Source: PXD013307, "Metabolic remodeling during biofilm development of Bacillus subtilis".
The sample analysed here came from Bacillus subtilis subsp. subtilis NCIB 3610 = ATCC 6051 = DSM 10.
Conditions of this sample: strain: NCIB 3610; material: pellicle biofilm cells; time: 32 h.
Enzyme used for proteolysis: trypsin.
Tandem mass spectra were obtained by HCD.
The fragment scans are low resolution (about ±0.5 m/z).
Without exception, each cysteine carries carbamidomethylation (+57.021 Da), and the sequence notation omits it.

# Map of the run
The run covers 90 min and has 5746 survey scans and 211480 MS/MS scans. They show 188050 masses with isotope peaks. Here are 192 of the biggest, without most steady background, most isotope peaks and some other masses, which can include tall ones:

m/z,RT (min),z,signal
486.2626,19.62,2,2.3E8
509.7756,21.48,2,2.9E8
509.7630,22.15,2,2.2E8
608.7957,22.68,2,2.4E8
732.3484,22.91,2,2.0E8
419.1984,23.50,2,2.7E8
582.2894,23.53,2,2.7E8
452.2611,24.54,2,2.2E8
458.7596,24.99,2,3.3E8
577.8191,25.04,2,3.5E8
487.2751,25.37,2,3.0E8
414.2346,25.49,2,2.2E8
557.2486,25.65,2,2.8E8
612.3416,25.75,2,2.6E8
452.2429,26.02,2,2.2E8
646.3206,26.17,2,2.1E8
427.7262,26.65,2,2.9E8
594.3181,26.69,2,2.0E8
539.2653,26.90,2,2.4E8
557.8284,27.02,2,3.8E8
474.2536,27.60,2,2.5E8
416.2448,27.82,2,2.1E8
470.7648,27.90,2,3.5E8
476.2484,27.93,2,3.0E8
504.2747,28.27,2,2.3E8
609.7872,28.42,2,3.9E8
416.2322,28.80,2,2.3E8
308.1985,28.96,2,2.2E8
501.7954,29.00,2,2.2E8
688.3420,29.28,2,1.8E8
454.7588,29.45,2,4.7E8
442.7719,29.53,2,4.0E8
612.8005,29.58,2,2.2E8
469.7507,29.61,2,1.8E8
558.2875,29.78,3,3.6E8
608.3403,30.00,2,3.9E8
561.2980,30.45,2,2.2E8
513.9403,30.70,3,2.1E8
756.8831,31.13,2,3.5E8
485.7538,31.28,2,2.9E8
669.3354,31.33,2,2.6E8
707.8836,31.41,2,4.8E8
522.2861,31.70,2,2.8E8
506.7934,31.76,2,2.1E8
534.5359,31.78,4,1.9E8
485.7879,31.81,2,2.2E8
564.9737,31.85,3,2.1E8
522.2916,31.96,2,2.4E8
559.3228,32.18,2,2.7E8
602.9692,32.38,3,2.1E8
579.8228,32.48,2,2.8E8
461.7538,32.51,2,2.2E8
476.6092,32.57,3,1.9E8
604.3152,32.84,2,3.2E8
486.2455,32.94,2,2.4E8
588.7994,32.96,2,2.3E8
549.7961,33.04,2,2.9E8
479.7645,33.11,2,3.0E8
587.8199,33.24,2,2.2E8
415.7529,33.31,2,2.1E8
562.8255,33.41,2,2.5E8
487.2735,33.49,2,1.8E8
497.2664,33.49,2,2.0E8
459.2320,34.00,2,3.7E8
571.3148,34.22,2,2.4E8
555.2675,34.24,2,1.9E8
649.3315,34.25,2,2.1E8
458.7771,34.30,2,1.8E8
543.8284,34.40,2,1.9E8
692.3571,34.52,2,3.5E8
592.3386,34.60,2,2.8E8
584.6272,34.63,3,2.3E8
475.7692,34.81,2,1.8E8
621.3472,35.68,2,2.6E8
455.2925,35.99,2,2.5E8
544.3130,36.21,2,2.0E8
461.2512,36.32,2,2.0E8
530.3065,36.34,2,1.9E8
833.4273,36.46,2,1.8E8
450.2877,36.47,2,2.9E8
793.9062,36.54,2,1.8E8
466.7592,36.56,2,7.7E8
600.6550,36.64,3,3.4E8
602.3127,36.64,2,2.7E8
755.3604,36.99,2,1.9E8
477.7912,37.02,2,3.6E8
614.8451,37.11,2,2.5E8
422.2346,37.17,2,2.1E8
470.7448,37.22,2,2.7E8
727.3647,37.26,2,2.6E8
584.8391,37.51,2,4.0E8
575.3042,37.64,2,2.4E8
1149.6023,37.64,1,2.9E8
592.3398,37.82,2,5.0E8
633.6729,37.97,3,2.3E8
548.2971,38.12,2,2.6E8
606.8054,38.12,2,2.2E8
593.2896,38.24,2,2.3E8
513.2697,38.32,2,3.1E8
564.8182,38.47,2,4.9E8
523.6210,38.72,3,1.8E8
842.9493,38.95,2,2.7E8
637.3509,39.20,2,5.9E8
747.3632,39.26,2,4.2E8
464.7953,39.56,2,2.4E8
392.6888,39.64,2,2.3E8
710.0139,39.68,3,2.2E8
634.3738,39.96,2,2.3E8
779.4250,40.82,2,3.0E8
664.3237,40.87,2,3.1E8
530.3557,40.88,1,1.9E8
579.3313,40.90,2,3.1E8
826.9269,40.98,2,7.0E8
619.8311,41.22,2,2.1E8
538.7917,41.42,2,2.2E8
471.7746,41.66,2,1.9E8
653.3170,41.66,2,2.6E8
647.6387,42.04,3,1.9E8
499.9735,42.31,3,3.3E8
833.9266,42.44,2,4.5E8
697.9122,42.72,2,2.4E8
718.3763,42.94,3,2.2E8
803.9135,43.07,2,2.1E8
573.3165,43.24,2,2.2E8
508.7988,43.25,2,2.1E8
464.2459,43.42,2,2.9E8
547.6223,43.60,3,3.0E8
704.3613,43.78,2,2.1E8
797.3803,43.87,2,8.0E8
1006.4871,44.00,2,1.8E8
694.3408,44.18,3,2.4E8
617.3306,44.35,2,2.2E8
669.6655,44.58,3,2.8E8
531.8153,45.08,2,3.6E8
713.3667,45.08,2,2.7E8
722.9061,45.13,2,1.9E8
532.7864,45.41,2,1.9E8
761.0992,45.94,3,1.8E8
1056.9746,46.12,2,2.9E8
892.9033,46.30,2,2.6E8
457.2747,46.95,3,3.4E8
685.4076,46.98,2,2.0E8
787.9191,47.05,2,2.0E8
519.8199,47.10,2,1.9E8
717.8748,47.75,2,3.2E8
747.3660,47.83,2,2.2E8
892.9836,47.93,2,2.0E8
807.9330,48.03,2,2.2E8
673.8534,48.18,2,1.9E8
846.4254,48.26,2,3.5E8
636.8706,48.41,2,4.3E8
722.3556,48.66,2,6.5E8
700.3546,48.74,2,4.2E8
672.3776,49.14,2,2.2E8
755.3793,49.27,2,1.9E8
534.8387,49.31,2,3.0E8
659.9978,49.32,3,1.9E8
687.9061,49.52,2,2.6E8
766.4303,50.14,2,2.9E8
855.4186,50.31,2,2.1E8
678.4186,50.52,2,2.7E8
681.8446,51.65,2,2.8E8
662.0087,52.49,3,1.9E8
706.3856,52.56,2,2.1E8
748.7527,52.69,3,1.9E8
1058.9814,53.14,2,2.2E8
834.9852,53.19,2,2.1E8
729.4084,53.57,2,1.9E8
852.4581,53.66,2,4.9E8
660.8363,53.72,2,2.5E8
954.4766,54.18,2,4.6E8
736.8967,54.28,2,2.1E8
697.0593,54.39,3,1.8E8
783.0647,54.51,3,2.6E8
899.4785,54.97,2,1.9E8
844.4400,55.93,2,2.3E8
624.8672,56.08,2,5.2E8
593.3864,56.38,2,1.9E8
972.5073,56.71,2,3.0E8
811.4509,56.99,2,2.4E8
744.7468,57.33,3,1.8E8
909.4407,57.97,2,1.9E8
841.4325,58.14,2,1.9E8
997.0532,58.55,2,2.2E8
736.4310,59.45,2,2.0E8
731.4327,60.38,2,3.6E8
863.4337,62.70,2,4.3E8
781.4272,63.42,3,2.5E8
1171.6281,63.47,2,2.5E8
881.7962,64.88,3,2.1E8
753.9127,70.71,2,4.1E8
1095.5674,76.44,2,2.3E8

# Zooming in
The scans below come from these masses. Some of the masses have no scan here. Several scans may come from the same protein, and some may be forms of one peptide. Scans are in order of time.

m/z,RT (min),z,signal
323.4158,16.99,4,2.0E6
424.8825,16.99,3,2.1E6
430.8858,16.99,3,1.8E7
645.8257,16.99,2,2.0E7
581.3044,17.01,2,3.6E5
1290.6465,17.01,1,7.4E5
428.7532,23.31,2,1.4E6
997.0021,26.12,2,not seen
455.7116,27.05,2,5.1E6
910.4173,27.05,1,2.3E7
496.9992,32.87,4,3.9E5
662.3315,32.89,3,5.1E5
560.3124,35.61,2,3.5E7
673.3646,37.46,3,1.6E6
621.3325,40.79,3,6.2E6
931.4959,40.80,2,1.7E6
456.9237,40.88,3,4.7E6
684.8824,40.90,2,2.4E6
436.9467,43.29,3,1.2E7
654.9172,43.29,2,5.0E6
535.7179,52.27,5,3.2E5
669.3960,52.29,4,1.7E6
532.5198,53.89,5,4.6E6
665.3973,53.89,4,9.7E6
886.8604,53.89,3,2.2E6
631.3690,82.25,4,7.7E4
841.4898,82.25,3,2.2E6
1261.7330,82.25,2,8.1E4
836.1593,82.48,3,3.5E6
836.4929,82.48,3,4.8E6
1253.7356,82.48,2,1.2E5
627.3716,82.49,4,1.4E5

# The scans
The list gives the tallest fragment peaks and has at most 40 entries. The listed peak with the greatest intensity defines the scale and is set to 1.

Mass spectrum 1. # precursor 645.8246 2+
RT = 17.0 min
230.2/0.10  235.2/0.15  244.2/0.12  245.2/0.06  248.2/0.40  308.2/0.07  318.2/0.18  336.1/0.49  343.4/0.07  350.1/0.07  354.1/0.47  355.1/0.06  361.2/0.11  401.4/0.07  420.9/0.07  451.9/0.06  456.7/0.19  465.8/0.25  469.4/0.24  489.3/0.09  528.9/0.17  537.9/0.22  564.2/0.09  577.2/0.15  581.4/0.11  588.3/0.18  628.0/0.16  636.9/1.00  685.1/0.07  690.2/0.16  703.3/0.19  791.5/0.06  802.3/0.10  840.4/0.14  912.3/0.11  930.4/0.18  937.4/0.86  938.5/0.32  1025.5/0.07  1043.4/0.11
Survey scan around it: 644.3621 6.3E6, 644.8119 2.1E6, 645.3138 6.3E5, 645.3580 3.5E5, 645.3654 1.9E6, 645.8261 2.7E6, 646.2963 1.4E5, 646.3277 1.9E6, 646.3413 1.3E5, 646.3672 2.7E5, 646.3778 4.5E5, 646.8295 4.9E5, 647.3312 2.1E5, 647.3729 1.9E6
Annotated peaks:
ion	m/z
y2-H2O	230.2
y2	248.2
b3-H2O	336.1
b3	354.1
b3 iso1	355.1
y3	361.2
y7^2+	420.9
b8^2+	465.8
y8^2+	469.4
y4	489.3
y9-H2O^2+	528.9
y9^2+	537.9
y10^2+	581.4
b5 or y5	588.3
p-H2O^2+	636.9
b6-H2O	685.1
b6	703.3
b7	802.3
y7	840.4
b8-H2O	912.3
b8	930.4
y8	937.4
y8 iso1	938.5
b9-H2O	1025.5
b9	1043.4
Match: ESHPHDVQITK (high)

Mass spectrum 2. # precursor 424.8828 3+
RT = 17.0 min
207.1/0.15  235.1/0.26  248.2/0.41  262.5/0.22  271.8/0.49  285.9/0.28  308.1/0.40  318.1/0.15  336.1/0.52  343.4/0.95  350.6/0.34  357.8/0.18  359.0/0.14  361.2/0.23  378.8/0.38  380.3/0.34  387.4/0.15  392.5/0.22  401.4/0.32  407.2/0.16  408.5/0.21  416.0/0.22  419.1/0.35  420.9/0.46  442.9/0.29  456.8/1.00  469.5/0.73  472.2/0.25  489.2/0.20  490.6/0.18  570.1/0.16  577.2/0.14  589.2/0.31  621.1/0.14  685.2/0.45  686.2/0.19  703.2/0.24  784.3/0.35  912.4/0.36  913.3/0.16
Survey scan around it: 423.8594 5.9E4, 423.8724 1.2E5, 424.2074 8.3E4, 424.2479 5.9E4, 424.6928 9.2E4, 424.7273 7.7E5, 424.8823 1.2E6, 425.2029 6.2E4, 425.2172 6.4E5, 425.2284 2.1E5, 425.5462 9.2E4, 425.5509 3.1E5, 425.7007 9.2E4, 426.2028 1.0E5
Compared with scan 1, the neutral mass is about 18.01 Da lighter. Shared peaks include that scan's y2, y3, y4, y7^2+ and y8^2+. Shifted by that mass, divided by the ion's charge: that scan's b3 to 336.1, b6 to 685.2, b7 to 784.3, b8 to 912.4, b8^2+ to 456.8.
Annotated peaks:
ion	m/z
y2	248.2
b5^2+ or y5-H2O^2+	285.9
a3	308.1
b3-H2O	318.1
b3	336.1
b6^2+	343.4
y9^3+	359.0
y3	361.2
b7^2+	392.5
p-H2O^3+	419.1
y7^2+	420.9
b8^2+	456.8
y8^2+	469.5
y4-NH3	472.2
y4	489.2
b5	570.1
b6	685.2
b6 iso1	686.2
y6	703.2
b7	784.3
b8	912.4
b8 iso1	913.3
Match: ES(-18.01)HPHDVQITK (low); else E(-18.01)SHPHDVQITK (very low)

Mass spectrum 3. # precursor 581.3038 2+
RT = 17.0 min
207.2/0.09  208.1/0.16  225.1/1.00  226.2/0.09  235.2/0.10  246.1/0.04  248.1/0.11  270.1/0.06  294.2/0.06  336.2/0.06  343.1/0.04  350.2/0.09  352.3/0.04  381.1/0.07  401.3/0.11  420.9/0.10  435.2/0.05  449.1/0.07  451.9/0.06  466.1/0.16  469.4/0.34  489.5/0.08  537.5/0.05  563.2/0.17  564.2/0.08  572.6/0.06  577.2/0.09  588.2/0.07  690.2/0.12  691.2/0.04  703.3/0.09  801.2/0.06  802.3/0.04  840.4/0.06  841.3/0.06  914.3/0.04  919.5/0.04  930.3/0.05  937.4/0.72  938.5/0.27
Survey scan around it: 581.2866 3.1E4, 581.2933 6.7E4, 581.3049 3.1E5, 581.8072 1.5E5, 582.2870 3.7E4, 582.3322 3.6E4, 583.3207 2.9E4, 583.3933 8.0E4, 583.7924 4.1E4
Relative to scan 1, this peptide measures about 129.04 Da lighter. The two peak together, so the shorter may have broken off the longer in the ion source. Recurring here: scan 1's y2, y4, y7, y7^2+, y8 and y8^2+. Shifted by that mass, divided by the ion's charge: scan 1's b3 to 225.1 (b2 here), b8 to 801.2 (b7 here), b8^2+ to 401.3 (b7^2+ here), b9 to 914.3 (b8 here).
Annotated peaks:
ion	m/z
b2-H2O	207.2
b2	225.1
y2	248.1
a3	294.2
y6^2+	352.3
b7^2+	401.3
y7^2+	420.9
y8^2+	469.4
y4	489.5
y5	588.2
y6	703.3
b7	801.2
y7	840.4
b8	914.3
y8-H2O	919.5
y8	937.4
y8 iso1	938.5
Match: SHPHDVQITK (high)

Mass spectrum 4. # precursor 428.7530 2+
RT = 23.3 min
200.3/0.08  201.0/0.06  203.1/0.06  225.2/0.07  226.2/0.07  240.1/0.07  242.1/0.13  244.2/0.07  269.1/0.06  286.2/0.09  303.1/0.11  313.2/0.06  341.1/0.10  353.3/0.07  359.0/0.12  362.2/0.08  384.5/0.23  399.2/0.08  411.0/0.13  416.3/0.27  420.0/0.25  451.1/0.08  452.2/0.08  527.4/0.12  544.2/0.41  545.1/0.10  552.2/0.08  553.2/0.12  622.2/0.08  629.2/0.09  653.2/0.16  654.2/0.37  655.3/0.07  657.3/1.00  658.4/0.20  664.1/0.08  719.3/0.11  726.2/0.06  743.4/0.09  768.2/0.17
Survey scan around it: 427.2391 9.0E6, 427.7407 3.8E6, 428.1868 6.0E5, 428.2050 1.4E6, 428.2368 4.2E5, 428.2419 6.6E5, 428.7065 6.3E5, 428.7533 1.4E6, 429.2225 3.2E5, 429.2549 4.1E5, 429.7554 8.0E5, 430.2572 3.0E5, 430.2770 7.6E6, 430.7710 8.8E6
Annotated peaks:
ion	m/z
y2-NH3	286.2
y2	303.1
b3	313.2
y3-NH3	399.2
y3	416.3
p-H2O^2+	420.0
y4	544.2
y4 iso1	545.1
y5	657.3
y5 iso1	658.4
Match: AQLQLQR (low); else AQLQIQR (low)

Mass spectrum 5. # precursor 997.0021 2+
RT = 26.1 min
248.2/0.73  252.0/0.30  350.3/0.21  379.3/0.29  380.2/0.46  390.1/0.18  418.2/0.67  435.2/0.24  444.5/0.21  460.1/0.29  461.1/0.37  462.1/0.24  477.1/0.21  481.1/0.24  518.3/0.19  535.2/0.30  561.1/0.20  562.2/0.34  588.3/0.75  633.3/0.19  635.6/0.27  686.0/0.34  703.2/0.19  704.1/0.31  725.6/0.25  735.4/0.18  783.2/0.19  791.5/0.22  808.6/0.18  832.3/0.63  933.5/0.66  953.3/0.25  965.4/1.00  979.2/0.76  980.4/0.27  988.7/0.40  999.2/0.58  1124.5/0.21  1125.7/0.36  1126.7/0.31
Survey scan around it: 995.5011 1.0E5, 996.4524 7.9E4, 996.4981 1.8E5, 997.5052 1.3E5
Annotated peaks:
ion	m/z
y2	248.2
y5	588.3
y6 or b7	703.2
b8	832.3
Match: M(+15.99)TGAGLRESHPHDVQITK (medium)

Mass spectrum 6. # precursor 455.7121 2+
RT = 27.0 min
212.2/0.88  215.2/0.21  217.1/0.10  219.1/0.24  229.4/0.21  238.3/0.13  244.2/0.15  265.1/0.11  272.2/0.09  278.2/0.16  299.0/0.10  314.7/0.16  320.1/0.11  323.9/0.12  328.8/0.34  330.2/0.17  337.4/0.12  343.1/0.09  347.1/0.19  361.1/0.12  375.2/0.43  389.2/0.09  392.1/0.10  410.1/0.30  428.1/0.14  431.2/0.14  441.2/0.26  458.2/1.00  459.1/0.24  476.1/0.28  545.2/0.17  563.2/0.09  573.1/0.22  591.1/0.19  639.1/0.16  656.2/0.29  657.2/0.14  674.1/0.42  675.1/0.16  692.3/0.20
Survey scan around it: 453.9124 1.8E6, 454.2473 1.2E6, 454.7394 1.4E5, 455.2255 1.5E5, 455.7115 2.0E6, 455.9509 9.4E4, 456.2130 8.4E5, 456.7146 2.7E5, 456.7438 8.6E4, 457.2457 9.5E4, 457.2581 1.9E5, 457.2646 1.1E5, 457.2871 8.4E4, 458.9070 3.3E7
Annotated peaks:
ion	m/z
b2	217.1
y2	219.1
y3	320.1
b4-H2O	410.1
b4	428.1
b5-H2O	573.1
b5	591.1
b6	692.3
Match: ESPNYTIS (high)

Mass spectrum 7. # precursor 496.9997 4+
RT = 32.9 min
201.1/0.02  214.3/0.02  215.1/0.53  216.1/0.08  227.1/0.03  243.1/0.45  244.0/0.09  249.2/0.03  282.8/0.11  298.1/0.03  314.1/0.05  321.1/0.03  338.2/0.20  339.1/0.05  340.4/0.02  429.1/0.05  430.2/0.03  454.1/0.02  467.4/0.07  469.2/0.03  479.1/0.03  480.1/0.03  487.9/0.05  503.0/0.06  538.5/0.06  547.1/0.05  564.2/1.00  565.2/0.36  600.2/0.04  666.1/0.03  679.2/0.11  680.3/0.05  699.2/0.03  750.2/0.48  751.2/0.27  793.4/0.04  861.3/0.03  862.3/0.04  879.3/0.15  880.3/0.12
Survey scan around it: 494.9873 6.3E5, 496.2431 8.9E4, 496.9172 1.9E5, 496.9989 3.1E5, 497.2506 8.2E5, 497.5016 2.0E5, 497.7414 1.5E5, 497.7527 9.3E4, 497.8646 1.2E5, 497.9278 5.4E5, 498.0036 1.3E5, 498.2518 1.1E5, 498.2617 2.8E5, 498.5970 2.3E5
Annotated peaks:
ion	m/z
a2	249.2
y8^2+	467.4
y9^2+	503.0
y10^2+	538.5
y5	600.2
Match: YLNDQEFAAAYVSTHKK (fairly high)

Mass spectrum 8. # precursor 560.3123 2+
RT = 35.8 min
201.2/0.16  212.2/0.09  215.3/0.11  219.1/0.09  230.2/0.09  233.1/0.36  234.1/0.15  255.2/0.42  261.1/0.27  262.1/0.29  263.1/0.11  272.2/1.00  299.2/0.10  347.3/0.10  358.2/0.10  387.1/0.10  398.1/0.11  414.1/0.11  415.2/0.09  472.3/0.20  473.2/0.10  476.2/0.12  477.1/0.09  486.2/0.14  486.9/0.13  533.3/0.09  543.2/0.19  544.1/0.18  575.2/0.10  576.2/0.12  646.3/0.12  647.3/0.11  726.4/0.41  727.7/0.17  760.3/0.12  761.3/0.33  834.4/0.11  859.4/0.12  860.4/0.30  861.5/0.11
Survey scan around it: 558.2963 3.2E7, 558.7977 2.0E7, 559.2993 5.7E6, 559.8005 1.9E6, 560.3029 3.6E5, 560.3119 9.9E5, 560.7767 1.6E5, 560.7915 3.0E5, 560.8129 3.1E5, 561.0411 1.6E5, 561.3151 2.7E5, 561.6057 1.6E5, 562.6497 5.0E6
Annotated peaks:
ion	m/z
a2	233.1
b2	261.1
y3	347.3
y4	476.2
y5	575.2
y6	646.3
y7	760.3
y8	859.4
Match: LFVNAVETAR (fairly high)

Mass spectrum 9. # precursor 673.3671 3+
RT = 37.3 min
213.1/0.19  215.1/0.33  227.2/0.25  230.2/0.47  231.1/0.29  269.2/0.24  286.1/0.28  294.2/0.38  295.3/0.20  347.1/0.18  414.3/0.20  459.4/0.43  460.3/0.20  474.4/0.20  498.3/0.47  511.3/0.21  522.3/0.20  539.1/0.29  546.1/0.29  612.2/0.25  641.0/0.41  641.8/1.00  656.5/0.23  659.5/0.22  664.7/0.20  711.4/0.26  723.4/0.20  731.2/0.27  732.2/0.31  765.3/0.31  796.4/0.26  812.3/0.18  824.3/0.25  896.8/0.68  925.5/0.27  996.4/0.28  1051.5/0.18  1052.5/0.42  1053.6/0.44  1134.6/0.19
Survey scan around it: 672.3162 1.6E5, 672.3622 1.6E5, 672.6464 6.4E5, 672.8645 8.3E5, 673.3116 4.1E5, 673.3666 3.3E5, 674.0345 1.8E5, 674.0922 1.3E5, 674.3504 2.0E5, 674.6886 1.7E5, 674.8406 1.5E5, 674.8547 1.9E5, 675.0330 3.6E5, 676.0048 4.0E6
Annotated peaks:
ion	m/z
b4^2+	215.1
b2	227.2
y2-NH3	286.1
y3-NH3	414.3
y5-H2O	723.4
y6	812.3
y15^2+	896.8
y7	925.5
y8	996.4
Match: LITTNDNIHALAFYQKR (fairly high)

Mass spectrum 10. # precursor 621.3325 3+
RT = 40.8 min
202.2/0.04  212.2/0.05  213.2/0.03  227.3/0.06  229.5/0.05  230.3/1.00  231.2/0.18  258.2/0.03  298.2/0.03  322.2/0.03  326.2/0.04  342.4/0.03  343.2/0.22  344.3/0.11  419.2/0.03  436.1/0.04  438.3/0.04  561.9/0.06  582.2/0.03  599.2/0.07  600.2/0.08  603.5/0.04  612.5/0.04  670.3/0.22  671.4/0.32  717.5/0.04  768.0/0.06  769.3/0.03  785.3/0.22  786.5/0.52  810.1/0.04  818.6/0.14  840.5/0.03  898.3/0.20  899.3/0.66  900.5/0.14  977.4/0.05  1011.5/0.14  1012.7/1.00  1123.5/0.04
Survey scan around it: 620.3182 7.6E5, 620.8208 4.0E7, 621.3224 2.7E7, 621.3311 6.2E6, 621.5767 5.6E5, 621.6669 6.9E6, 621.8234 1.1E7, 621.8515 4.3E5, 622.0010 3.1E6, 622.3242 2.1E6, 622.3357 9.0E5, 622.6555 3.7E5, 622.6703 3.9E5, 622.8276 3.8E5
Relative to scan 9, the neutral mass is about 156.10 Da lighter. Shared peaks include scan 9's b2. Shifted by that mass, divided by the ion's charge: scan 9's y7 to 769.3 (y6 here), y8 to 840.5 (y7 here), y15^2+ to 818.6 (y14^2+ here).
Annotated peaks:
ion	m/z
b2	227.3
y2-NH3	258.2
y3	438.3
y12^2+	717.5
y13^2+	768.0
y6	769.3
b14-H2O^2+	785.3
y14^2+	818.6
y7	840.5
y8	977.4
Match: LITTNDNIHALAFYQK (fairly high)

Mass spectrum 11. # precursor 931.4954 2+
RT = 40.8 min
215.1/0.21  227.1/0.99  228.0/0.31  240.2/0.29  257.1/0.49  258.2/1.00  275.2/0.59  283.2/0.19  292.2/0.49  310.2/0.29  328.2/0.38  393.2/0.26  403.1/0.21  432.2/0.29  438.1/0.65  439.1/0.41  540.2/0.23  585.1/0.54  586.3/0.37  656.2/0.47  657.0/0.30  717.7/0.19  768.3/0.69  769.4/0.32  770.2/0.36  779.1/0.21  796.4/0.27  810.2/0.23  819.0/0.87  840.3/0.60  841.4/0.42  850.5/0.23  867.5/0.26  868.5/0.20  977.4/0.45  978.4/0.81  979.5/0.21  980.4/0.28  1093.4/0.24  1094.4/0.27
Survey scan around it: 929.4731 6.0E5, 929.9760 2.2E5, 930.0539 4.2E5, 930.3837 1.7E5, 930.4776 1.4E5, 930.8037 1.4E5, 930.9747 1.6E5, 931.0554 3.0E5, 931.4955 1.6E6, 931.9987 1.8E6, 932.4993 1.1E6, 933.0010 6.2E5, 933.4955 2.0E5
The same neutral mass as scan 10, in a different charge state and at about the same time. Shared peaks include scan 10's b2, y3, y7, y8, y12^2+ and y13^2+.
Annotated peaks:
ion	m/z
b2	227.1
y2-H2O	257.1
y2	275.2
b3-H2O	310.2
b3	328.2
y3	438.1
y4	585.1
y5	656.2
y12^2+	717.7
y13^2+	768.3
y7	840.3
y7 iso1	841.4
b8-H2O	867.5
y8	977.4
b10	1093.4
Match: LITTNDNIHALAFYQK (high)

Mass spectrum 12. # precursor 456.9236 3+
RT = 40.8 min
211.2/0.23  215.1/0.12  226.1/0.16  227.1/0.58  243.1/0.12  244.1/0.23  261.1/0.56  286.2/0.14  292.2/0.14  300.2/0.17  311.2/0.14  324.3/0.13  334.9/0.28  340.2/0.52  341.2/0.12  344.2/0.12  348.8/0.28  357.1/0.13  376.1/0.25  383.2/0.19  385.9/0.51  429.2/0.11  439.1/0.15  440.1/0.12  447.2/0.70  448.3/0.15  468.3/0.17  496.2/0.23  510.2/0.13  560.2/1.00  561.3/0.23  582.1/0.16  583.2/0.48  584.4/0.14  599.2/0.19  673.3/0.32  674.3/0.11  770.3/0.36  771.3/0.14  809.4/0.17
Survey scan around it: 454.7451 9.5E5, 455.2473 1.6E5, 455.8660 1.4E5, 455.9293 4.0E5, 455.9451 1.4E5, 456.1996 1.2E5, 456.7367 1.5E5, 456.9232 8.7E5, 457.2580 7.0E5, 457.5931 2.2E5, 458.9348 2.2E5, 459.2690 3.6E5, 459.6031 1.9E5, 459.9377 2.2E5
Annotated peaks:
ion	m/z
y2-H2O or b2-NH3	243.1
y2-NH3 or b4^2+	244.1
y2	261.1
b5^2+	300.2
b6^2+	348.8
b3	357.1
y3	376.1
y7^2+	385.9
y4-H2O	429.2
y4	447.2
y4 iso1	448.3
b4-H2O	468.3
y5	560.2
y5 iso1	561.3
b5	599.2
y6	673.3
y6 iso1	674.3
y7	770.3
y7 iso1	771.3
b7	809.4
Match: MKPEIPLLADNK (high)

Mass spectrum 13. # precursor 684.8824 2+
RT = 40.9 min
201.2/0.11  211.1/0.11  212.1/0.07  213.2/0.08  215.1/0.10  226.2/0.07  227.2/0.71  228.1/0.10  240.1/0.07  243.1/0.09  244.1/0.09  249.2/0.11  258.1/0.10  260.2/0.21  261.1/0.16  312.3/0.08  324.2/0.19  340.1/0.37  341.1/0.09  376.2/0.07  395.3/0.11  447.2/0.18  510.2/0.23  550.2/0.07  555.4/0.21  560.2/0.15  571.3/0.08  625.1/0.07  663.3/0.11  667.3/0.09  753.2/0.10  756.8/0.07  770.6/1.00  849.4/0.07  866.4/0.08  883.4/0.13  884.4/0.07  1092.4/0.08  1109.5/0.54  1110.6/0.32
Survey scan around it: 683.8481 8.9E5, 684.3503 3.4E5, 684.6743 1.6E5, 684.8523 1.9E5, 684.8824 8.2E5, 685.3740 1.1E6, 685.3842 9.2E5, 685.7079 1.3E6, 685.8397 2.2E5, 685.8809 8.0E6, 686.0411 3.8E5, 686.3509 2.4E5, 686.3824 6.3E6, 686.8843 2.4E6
Same neutral mass as scan 12, at another charge and at about the same time. Recurring here: scan 12's y2, y3, y4, y5 and y7.
Annotated peaks:
ion	m/z
b2-NH3 or y2-H2O	243.1
y2-NH3	244.1
b2	260.2
y2	261.1
b3-NH3	340.1
y3	376.2
y4	447.2
y10^2+	555.4
y5	560.2
a5	571.3
y7	770.6
y8-NH3	866.4
y8	883.4
y8 iso1	884.4
y10-NH3	1092.4
y10	1109.5
y10 iso1	1110.6
Match: MKPEIPLLADNK (high)

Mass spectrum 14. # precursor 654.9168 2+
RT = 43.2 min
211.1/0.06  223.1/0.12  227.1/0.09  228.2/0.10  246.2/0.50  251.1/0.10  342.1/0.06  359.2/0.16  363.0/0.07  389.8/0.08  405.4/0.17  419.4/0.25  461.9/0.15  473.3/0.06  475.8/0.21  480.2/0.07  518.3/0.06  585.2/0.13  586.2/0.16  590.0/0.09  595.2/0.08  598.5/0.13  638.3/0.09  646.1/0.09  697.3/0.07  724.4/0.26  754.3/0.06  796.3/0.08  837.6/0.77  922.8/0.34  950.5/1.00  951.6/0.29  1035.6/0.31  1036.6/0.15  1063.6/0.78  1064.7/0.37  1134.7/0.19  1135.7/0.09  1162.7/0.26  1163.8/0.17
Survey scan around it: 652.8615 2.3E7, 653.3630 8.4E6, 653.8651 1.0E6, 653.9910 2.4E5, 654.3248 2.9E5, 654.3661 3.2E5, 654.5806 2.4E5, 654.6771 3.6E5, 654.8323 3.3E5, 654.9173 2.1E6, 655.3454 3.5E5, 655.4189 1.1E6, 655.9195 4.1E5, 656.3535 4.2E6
Annotated peaks:
ion	m/z
b2	211.1
y2-H2O	228.2
y2	246.2
y3-NH3	342.1
y3	359.2
b7^2+	419.4
b8^2+	475.8
b4	480.2
b5	595.2
y10^2+	598.5
p-H2O^2+	646.1
y6-NH3	697.3
b6	724.4
b7	837.6
b8	950.5
b8 iso1	951.6
b9	1063.6
b9 iso1	1064.7
a10	1134.7
b10	1162.7
b10 iso1	1163.8
Match: IPIRDELLLVK (high)

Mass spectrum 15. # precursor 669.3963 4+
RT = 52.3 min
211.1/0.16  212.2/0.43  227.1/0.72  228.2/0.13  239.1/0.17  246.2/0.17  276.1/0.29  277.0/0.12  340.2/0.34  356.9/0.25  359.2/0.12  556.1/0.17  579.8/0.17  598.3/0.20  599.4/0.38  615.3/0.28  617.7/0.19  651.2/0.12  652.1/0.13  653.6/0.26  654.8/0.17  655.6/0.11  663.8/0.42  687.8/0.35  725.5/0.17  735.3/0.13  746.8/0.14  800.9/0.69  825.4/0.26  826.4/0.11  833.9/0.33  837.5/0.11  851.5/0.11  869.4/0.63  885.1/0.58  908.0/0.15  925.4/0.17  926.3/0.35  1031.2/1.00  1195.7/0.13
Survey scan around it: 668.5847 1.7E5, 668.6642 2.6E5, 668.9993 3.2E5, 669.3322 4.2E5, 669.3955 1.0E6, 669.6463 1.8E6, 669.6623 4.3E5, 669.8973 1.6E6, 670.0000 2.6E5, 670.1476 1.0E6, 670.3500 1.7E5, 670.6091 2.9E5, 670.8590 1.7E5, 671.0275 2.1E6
Annotated peaks:
ion	m/z
y2	246.2
b2	276.1
b6^2+	356.9
y3	359.2
y14^3+	556.1
y15^3+	579.8
b5-NH3 or y10^2+	598.3
b5	615.3
y16^3+	617.7
y18^3+	687.8
b19^3+	735.3
y21^3+	800.9
b7	825.4
b7 iso1	826.4
y14^2+	833.9
y15^2+	869.4
y16^2+	925.4
y10	1195.7
Match: M(+15.99)KPEIPLLADNKIPIRDELLLVK (high)

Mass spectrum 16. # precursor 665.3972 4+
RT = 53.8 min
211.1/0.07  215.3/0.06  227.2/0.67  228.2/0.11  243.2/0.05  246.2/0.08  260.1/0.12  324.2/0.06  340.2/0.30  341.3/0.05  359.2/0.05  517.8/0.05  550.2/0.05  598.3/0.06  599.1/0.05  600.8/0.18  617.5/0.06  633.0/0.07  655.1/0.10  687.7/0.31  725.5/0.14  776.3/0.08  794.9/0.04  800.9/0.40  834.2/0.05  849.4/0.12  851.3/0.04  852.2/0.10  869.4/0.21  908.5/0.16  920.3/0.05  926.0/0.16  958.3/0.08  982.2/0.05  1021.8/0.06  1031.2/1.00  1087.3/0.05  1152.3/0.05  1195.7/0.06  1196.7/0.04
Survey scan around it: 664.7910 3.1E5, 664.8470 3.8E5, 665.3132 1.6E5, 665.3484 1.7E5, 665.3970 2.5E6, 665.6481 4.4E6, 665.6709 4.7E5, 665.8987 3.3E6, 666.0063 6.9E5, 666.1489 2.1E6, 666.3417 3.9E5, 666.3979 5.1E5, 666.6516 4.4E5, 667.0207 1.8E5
Against scan 15, this peptide measures about 16.00 Da lighter. Recurring here: that scan's y2, y3, y10, y15^2+, y16^3+, y18^3+ and y21^3+. Shifted by that mass: scan 15's b2 to 260.1.
Annotated peaks:
ion	m/z
b2-NH3	243.2
y2	246.2
b2	260.1
b3-NH3	340.2
y3	359.2
y13^3+	517.8
y10^2+	598.3
y16^3+	617.5
y11^2+	655.1
y18^3+	687.7
y19^3+	725.5
y13^2+	776.3
y21^3+	800.9
y15^2+	869.4
y16^2+	926.0
y17^2+	982.2
y18-H2O^2+	1021.8
y19^2+	1087.3
y10	1195.7
y10 iso1	1196.7
Match: MKPEIPLLADNKIPIRDELLLVK (high)

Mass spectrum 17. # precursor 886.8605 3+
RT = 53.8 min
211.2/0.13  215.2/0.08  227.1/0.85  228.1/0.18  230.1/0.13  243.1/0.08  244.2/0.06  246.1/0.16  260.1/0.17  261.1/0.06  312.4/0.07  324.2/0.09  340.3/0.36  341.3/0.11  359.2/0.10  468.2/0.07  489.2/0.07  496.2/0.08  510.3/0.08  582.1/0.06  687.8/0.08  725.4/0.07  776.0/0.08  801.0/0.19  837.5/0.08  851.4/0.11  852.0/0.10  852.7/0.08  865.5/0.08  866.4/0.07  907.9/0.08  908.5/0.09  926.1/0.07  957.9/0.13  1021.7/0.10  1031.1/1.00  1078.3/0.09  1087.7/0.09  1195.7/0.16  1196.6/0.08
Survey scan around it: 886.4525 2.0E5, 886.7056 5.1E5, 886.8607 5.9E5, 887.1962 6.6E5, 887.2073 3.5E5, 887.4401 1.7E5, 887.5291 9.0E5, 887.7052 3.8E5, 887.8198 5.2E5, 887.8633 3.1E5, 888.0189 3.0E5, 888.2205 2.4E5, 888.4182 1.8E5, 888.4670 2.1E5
The same neutral mass as scan 16, in a different charge state and at about the same time. Shared peaks include scan 16's b2, y2, y3, y10, y13^2+, y16^2+, y18^3+ and y19^3+.
Annotated peaks:
ion	m/z
b2-NH3	243.1
y2	246.1
b2	260.1
y3	359.2
b4-H2O	468.2
y18^3+	687.8
y19^3+	725.4
y13^2+	776.0
y16^2+	926.1
y18-H2O^2+	1021.7
y18^2+	1031.1
y19-H2O^2+	1078.3
y10	1195.7
y10 iso1	1196.6
Match: MKPEIPLLADNKIPIRDELLLVK (fairly high)

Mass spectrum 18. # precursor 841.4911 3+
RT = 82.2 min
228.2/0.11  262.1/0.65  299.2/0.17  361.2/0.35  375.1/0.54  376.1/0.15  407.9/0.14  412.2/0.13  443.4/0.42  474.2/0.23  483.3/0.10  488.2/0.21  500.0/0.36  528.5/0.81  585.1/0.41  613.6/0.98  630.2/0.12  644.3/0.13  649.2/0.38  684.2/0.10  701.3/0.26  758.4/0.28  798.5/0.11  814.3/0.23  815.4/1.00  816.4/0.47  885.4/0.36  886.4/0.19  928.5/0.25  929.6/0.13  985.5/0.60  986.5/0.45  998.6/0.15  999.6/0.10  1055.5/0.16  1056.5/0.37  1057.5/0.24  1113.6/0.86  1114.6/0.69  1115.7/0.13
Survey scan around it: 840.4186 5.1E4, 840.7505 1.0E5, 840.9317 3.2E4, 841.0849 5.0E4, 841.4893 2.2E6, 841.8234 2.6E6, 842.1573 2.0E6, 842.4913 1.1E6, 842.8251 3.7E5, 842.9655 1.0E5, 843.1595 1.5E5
Annotated peaks:
ion	m/z
y2	262.1
y3	361.2
b3	375.1
b3 iso1	376.1
y4	474.2
b4	488.2
b13^2+ or y13^2+	613.6
b6	630.2
y6	644.3
y14^2+ or b14^2+	649.2
b7-NH3	684.2
b7	701.3
y7	758.4
b8	814.3
y8	815.4
y8 iso1	816.4
b9	885.4
b9 iso1	886.4
y9	928.5
y9 iso1	929.6
y10	985.5
y10 iso1	986.5
b10	998.6
b10 iso1	999.6
b11	1055.5
y11	1056.5
y11 iso1	1057.5
y12	1113.6
y12 iso1	1114.6
Match: M(+15.99)NLIAAAIAIGLGALGAGIGNGLIVSR (high)

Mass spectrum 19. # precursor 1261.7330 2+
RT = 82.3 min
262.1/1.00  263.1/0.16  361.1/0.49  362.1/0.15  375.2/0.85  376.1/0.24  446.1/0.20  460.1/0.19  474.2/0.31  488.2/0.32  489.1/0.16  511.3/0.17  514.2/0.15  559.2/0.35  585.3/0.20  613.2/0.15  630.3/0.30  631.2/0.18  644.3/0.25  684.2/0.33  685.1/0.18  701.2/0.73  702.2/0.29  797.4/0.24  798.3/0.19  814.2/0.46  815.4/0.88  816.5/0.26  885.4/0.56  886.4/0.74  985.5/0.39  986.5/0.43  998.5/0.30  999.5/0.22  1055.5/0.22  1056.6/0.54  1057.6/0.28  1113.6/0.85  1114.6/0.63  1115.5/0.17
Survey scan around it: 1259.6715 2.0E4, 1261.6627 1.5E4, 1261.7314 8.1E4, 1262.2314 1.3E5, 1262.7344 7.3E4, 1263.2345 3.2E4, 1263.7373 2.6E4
Same neutral mass as scan 18, in a different charge state and at about the same time. Recurring here: that scan's y2, y3, y4, y6, y8, y10, y11 and y12.
Annotated peaks:
ion	m/z
y2	262.1
y3	361.1
y3 iso1	362.1
b3	375.2
b3 iso1	376.1
a4	460.1
y4	474.2
b4	488.2
b5	559.2
b6-NH3	613.2
b6	630.3
y6	644.3
b7-NH3	684.2
b7-NH3 iso1	685.1
b7	701.2
b7 iso1	702.2
b8-NH3 or y8-H2O	797.4
b8	814.2
y8	815.4
y8 iso1	816.5
b9	885.4
y10	985.5
b10	998.5
b10 iso1	999.5
b11	1055.5
y11	1056.6
y11 iso1	1057.6
y12	1113.6
y12 iso1	1114.6
Match: M(+15.99)NLIAAAIAIGLGALGAGIGNGLIVSR (high)

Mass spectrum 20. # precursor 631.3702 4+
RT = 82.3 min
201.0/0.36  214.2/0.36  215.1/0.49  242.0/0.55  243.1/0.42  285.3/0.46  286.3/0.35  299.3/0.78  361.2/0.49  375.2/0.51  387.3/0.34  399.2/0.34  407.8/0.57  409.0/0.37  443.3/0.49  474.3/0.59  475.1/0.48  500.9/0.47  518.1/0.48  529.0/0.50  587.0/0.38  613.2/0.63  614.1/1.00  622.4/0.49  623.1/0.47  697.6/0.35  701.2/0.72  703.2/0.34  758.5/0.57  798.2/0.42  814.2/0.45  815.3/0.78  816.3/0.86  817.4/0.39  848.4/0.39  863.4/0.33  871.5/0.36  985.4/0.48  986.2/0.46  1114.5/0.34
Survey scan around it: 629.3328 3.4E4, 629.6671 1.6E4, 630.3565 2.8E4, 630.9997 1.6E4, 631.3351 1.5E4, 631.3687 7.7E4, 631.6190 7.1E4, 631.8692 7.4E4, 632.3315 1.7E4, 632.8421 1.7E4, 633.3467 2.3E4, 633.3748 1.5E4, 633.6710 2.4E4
The same neutral mass as scan 18, at another charge and at about the same time. The peaks in common include scan 18's b3, b7, b8, y3, y4, y7, y8 and y10.
Annotated peaks:
ion	m/z
y3	361.2
b3	375.2
y4	474.3
y13^2+	614.1
b7	701.2
y7	758.5
b18^2+	798.2
b8	814.2
y8	815.3
y10	985.4
Match: M(+15.99)NLIAAAIAIGLGALGAGIGNGLIVSR (fairly high)

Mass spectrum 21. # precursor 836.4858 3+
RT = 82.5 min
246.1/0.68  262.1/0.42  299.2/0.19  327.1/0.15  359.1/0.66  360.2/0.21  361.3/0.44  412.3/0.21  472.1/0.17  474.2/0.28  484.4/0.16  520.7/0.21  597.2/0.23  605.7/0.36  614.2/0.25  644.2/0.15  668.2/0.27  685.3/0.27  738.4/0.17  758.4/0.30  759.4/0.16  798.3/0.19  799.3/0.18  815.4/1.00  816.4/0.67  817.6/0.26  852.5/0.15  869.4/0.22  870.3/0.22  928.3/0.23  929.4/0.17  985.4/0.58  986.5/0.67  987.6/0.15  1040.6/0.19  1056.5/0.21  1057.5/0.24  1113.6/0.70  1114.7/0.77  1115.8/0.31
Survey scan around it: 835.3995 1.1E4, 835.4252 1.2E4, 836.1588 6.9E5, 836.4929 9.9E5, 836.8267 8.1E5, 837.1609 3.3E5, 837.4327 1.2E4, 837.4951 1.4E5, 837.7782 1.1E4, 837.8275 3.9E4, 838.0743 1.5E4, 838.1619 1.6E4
Against scan 19, the neutral mass is about 15.02 Da lighter. Recurring here: scan 19's y2, y3, y4 and y6.
Annotated peaks:
ion	m/z
b2	246.1
y2	262.1
b3	359.1
b3 iso1	360.2
y3	361.3
b4	472.1
y4	474.2
b13^2+	605.7
b6 or y13^2+	614.2
y6	644.2
b7-NH3	668.2
b7	685.3
y7	759.4
y8	816.4
b9-NH3	852.5
b9	869.4
y10	986.5
y10 iso1	987.6
y11-NH3	1040.6
y11	1057.5
y12 or b25-H2O^2+	1114.7
Match: MNLIAAAIAIGLGALGAGIGN(+0.98)GLIVSR (fairly high)

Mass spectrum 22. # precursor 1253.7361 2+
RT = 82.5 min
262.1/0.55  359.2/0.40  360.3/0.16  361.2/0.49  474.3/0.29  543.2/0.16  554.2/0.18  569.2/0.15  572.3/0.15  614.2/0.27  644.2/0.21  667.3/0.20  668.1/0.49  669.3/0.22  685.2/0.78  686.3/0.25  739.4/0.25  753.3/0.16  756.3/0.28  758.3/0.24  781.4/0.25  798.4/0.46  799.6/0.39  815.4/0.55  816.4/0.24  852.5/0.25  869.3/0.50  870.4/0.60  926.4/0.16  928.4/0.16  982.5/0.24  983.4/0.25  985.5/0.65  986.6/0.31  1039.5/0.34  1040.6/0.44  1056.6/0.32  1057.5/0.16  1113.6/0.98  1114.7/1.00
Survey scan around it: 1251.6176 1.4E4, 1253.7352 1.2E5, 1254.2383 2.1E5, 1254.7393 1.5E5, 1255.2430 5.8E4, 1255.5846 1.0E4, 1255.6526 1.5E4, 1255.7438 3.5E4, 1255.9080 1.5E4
Relative to scan 21, this peptide measures about 0.98 Da lighter. Recurring here: that scan's b3, b7, b9, y2, y3, y4 and y6.
Annotated peaks:
ion	m/z
y2	262.1
b3	359.2
y3	361.2
y4	474.3
b5	543.2
b6	614.2
y6	644.2
b7-H2O	667.3
b7	685.2
b7 iso1	686.3
y7	758.3
b8-NH3	781.4
b8	798.4
y8	815.4
y8 iso1	816.4
b9-NH3	852.5
b9	869.3
y9	928.4
b10	982.5
y10	985.5
y10 iso1	986.6
b11	1039.5
y11	1056.6
y11 iso1	1057.5
y12	1113.6
Match: MNLIAAAIAIGLGALGAGIGNGLIVSR (high)

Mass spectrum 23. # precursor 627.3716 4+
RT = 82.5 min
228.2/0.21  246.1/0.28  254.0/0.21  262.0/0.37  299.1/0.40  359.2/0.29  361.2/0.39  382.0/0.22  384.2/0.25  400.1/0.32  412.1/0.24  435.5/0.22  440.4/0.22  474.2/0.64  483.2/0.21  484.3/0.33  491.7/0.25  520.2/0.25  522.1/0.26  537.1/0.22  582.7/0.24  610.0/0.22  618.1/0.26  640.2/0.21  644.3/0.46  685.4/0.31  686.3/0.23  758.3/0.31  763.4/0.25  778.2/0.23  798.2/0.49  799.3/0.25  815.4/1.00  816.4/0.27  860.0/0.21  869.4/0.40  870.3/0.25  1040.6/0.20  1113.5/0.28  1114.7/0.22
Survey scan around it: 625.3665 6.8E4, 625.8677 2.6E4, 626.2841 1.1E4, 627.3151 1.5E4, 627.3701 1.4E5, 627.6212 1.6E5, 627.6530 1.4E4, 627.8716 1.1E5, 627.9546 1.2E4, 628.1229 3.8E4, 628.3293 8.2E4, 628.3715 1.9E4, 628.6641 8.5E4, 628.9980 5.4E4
The same neutral mass as scan 22, in a different charge state and at about the same time. Recurring here: scan 22's b9, y2, y3, y4, y6, y7, y8 and y12.
Annotated peaks:
ion	m/z
b2	246.1
y2	262.0
b3	359.2
y3	361.2
y4	474.2
b10^2+	491.7
y6	644.3
b7	685.4
y7	758.3
y17^2+	763.4
b8	798.2
b8 iso1	799.3
y8	815.4
y8 iso1	816.4
b9	869.4
b9 iso1	870.3
y12	1113.5
y12 iso1	1114.7
Match: MNLIAAAIAIGLGALGAGIGNGLIVSR (high)

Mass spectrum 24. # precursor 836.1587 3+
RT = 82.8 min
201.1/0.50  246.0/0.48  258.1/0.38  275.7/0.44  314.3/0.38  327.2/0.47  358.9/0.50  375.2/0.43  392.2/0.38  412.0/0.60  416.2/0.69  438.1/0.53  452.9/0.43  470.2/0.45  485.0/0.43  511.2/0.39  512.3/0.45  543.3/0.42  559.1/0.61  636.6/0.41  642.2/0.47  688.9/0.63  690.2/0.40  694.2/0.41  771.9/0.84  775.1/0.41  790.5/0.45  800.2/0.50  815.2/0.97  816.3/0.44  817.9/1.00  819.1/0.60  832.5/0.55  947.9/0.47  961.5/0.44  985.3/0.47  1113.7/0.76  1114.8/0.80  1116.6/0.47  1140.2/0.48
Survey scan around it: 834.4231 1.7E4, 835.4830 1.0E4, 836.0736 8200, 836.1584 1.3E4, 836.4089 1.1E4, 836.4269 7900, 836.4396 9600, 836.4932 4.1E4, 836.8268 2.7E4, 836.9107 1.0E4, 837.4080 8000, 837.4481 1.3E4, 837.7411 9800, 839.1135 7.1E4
The same neutral mass as scan 23, in a different charge state and at about the same time. Shared peaks include that scan's b2, b3 and y8.
Annotated peaks:
ion	m/z
b2	246.0
b3	358.9
b5	543.3
y8	815.2
y8 iso1	816.3
y10	985.3
Match: MNLIAAAIAIGLGALGAGIGNGLIVSR (fairly high)

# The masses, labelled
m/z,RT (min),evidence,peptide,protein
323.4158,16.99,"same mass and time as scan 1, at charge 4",ESHPHDVQITK,guaB
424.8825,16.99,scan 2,ES(-18.01)HPHDVQITK (site uncertain),guaB
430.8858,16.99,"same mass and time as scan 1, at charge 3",ESHPHDVQITK,guaB
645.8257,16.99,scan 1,ESHPHDVQITK,guaB
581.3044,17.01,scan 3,SHPHDVQITK,guaB
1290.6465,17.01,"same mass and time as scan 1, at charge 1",ESHPHDVQITK,guaB
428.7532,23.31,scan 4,AQLQLQR (I or L uncertain),recX
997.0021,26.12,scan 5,M(+15.99)TGAGLRESHPHDVQITK (uncertain),"guaB, if the peptide is right"
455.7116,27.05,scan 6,ESPNYTIS,guaB
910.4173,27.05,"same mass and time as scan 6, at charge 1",ESPNYTIS,guaB
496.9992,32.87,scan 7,YLNDQEFAAAYVSTHKK,recX
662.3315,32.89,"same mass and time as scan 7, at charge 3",YLNDQEFAAAYVSTHKK,recX
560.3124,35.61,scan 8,LFVNAVETAR,yxbD
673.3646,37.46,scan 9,LITTNDNIHALAFYQKR,yxbD
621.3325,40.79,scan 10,LITTNDNIHALAFYQK,yxbD
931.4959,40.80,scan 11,LITTNDNIHALAFYQK,yxbD
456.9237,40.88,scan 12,MKPEIPLLADNK,yxbD
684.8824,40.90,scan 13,MKPEIPLLADNK,yxbD
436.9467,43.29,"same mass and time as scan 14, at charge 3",IPIRDELLLVK,yxbD
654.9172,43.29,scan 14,IPIRDELLLVK,yxbD
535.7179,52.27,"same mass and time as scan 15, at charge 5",M(+15.99)KPEIPLLADNKIPIRDELLLVK,yxbD
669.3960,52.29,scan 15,M(+15.99)KPEIPLLADNKIPIRDELLLVK,yxbD
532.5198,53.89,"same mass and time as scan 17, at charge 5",MKPEIPLLADNKIPIRDELLLVK,yxbD
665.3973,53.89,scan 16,MKPEIPLLADNKIPIRDELLLVK,yxbD
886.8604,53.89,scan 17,MKPEIPLLADNKIPIRDELLLVK,yxbD
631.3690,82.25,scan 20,M(+15.99)NLIAAAIAIGLGALGAGIGNGLIVSR,atpE
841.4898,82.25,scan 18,M(+15.99)NLIAAAIAIGLGALGAGIGNGLIVSR,atpE
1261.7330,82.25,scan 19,M(+15.99)NLIAAAIAIGLGALGAGIGNGLIVSR,atpE
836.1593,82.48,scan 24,MNLIAAAIAIGLGALGAGIGNGLIVSR,atpE
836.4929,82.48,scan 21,MNLIAAAIAIGLGALGAGIGN(+0.98)GLIVSR,atpE
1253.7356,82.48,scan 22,MNLIAAAIAIGLGALGAGIGNGLIVSR,atpE
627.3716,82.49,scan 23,MNLIAAAIAIGLGALGAGIGNGLIVSR,atpE

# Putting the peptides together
- Scans 1, 2, 3 and 6: 3 peptides of Inosine-5'-monophosphate dehydrogenase (guaB, P21879). These scans cover residues 470-488 of its 488 residues. Scan 5 may belong here too.
- Scans 4 and 7: 2 peptides of Regulatory protein RecX (recX, O31575). These scans cover residues 106-122 and 184-190 of its 264 residues.
- Scans 8, 9, 10, 11, 12, 13, 14, 15, 16 and 17: 6 peptides of Uncharacterized protein YxbD (yxbD, P46328). These scans cover residues 100-116, 123-132 and 134-156 of its 159 residues.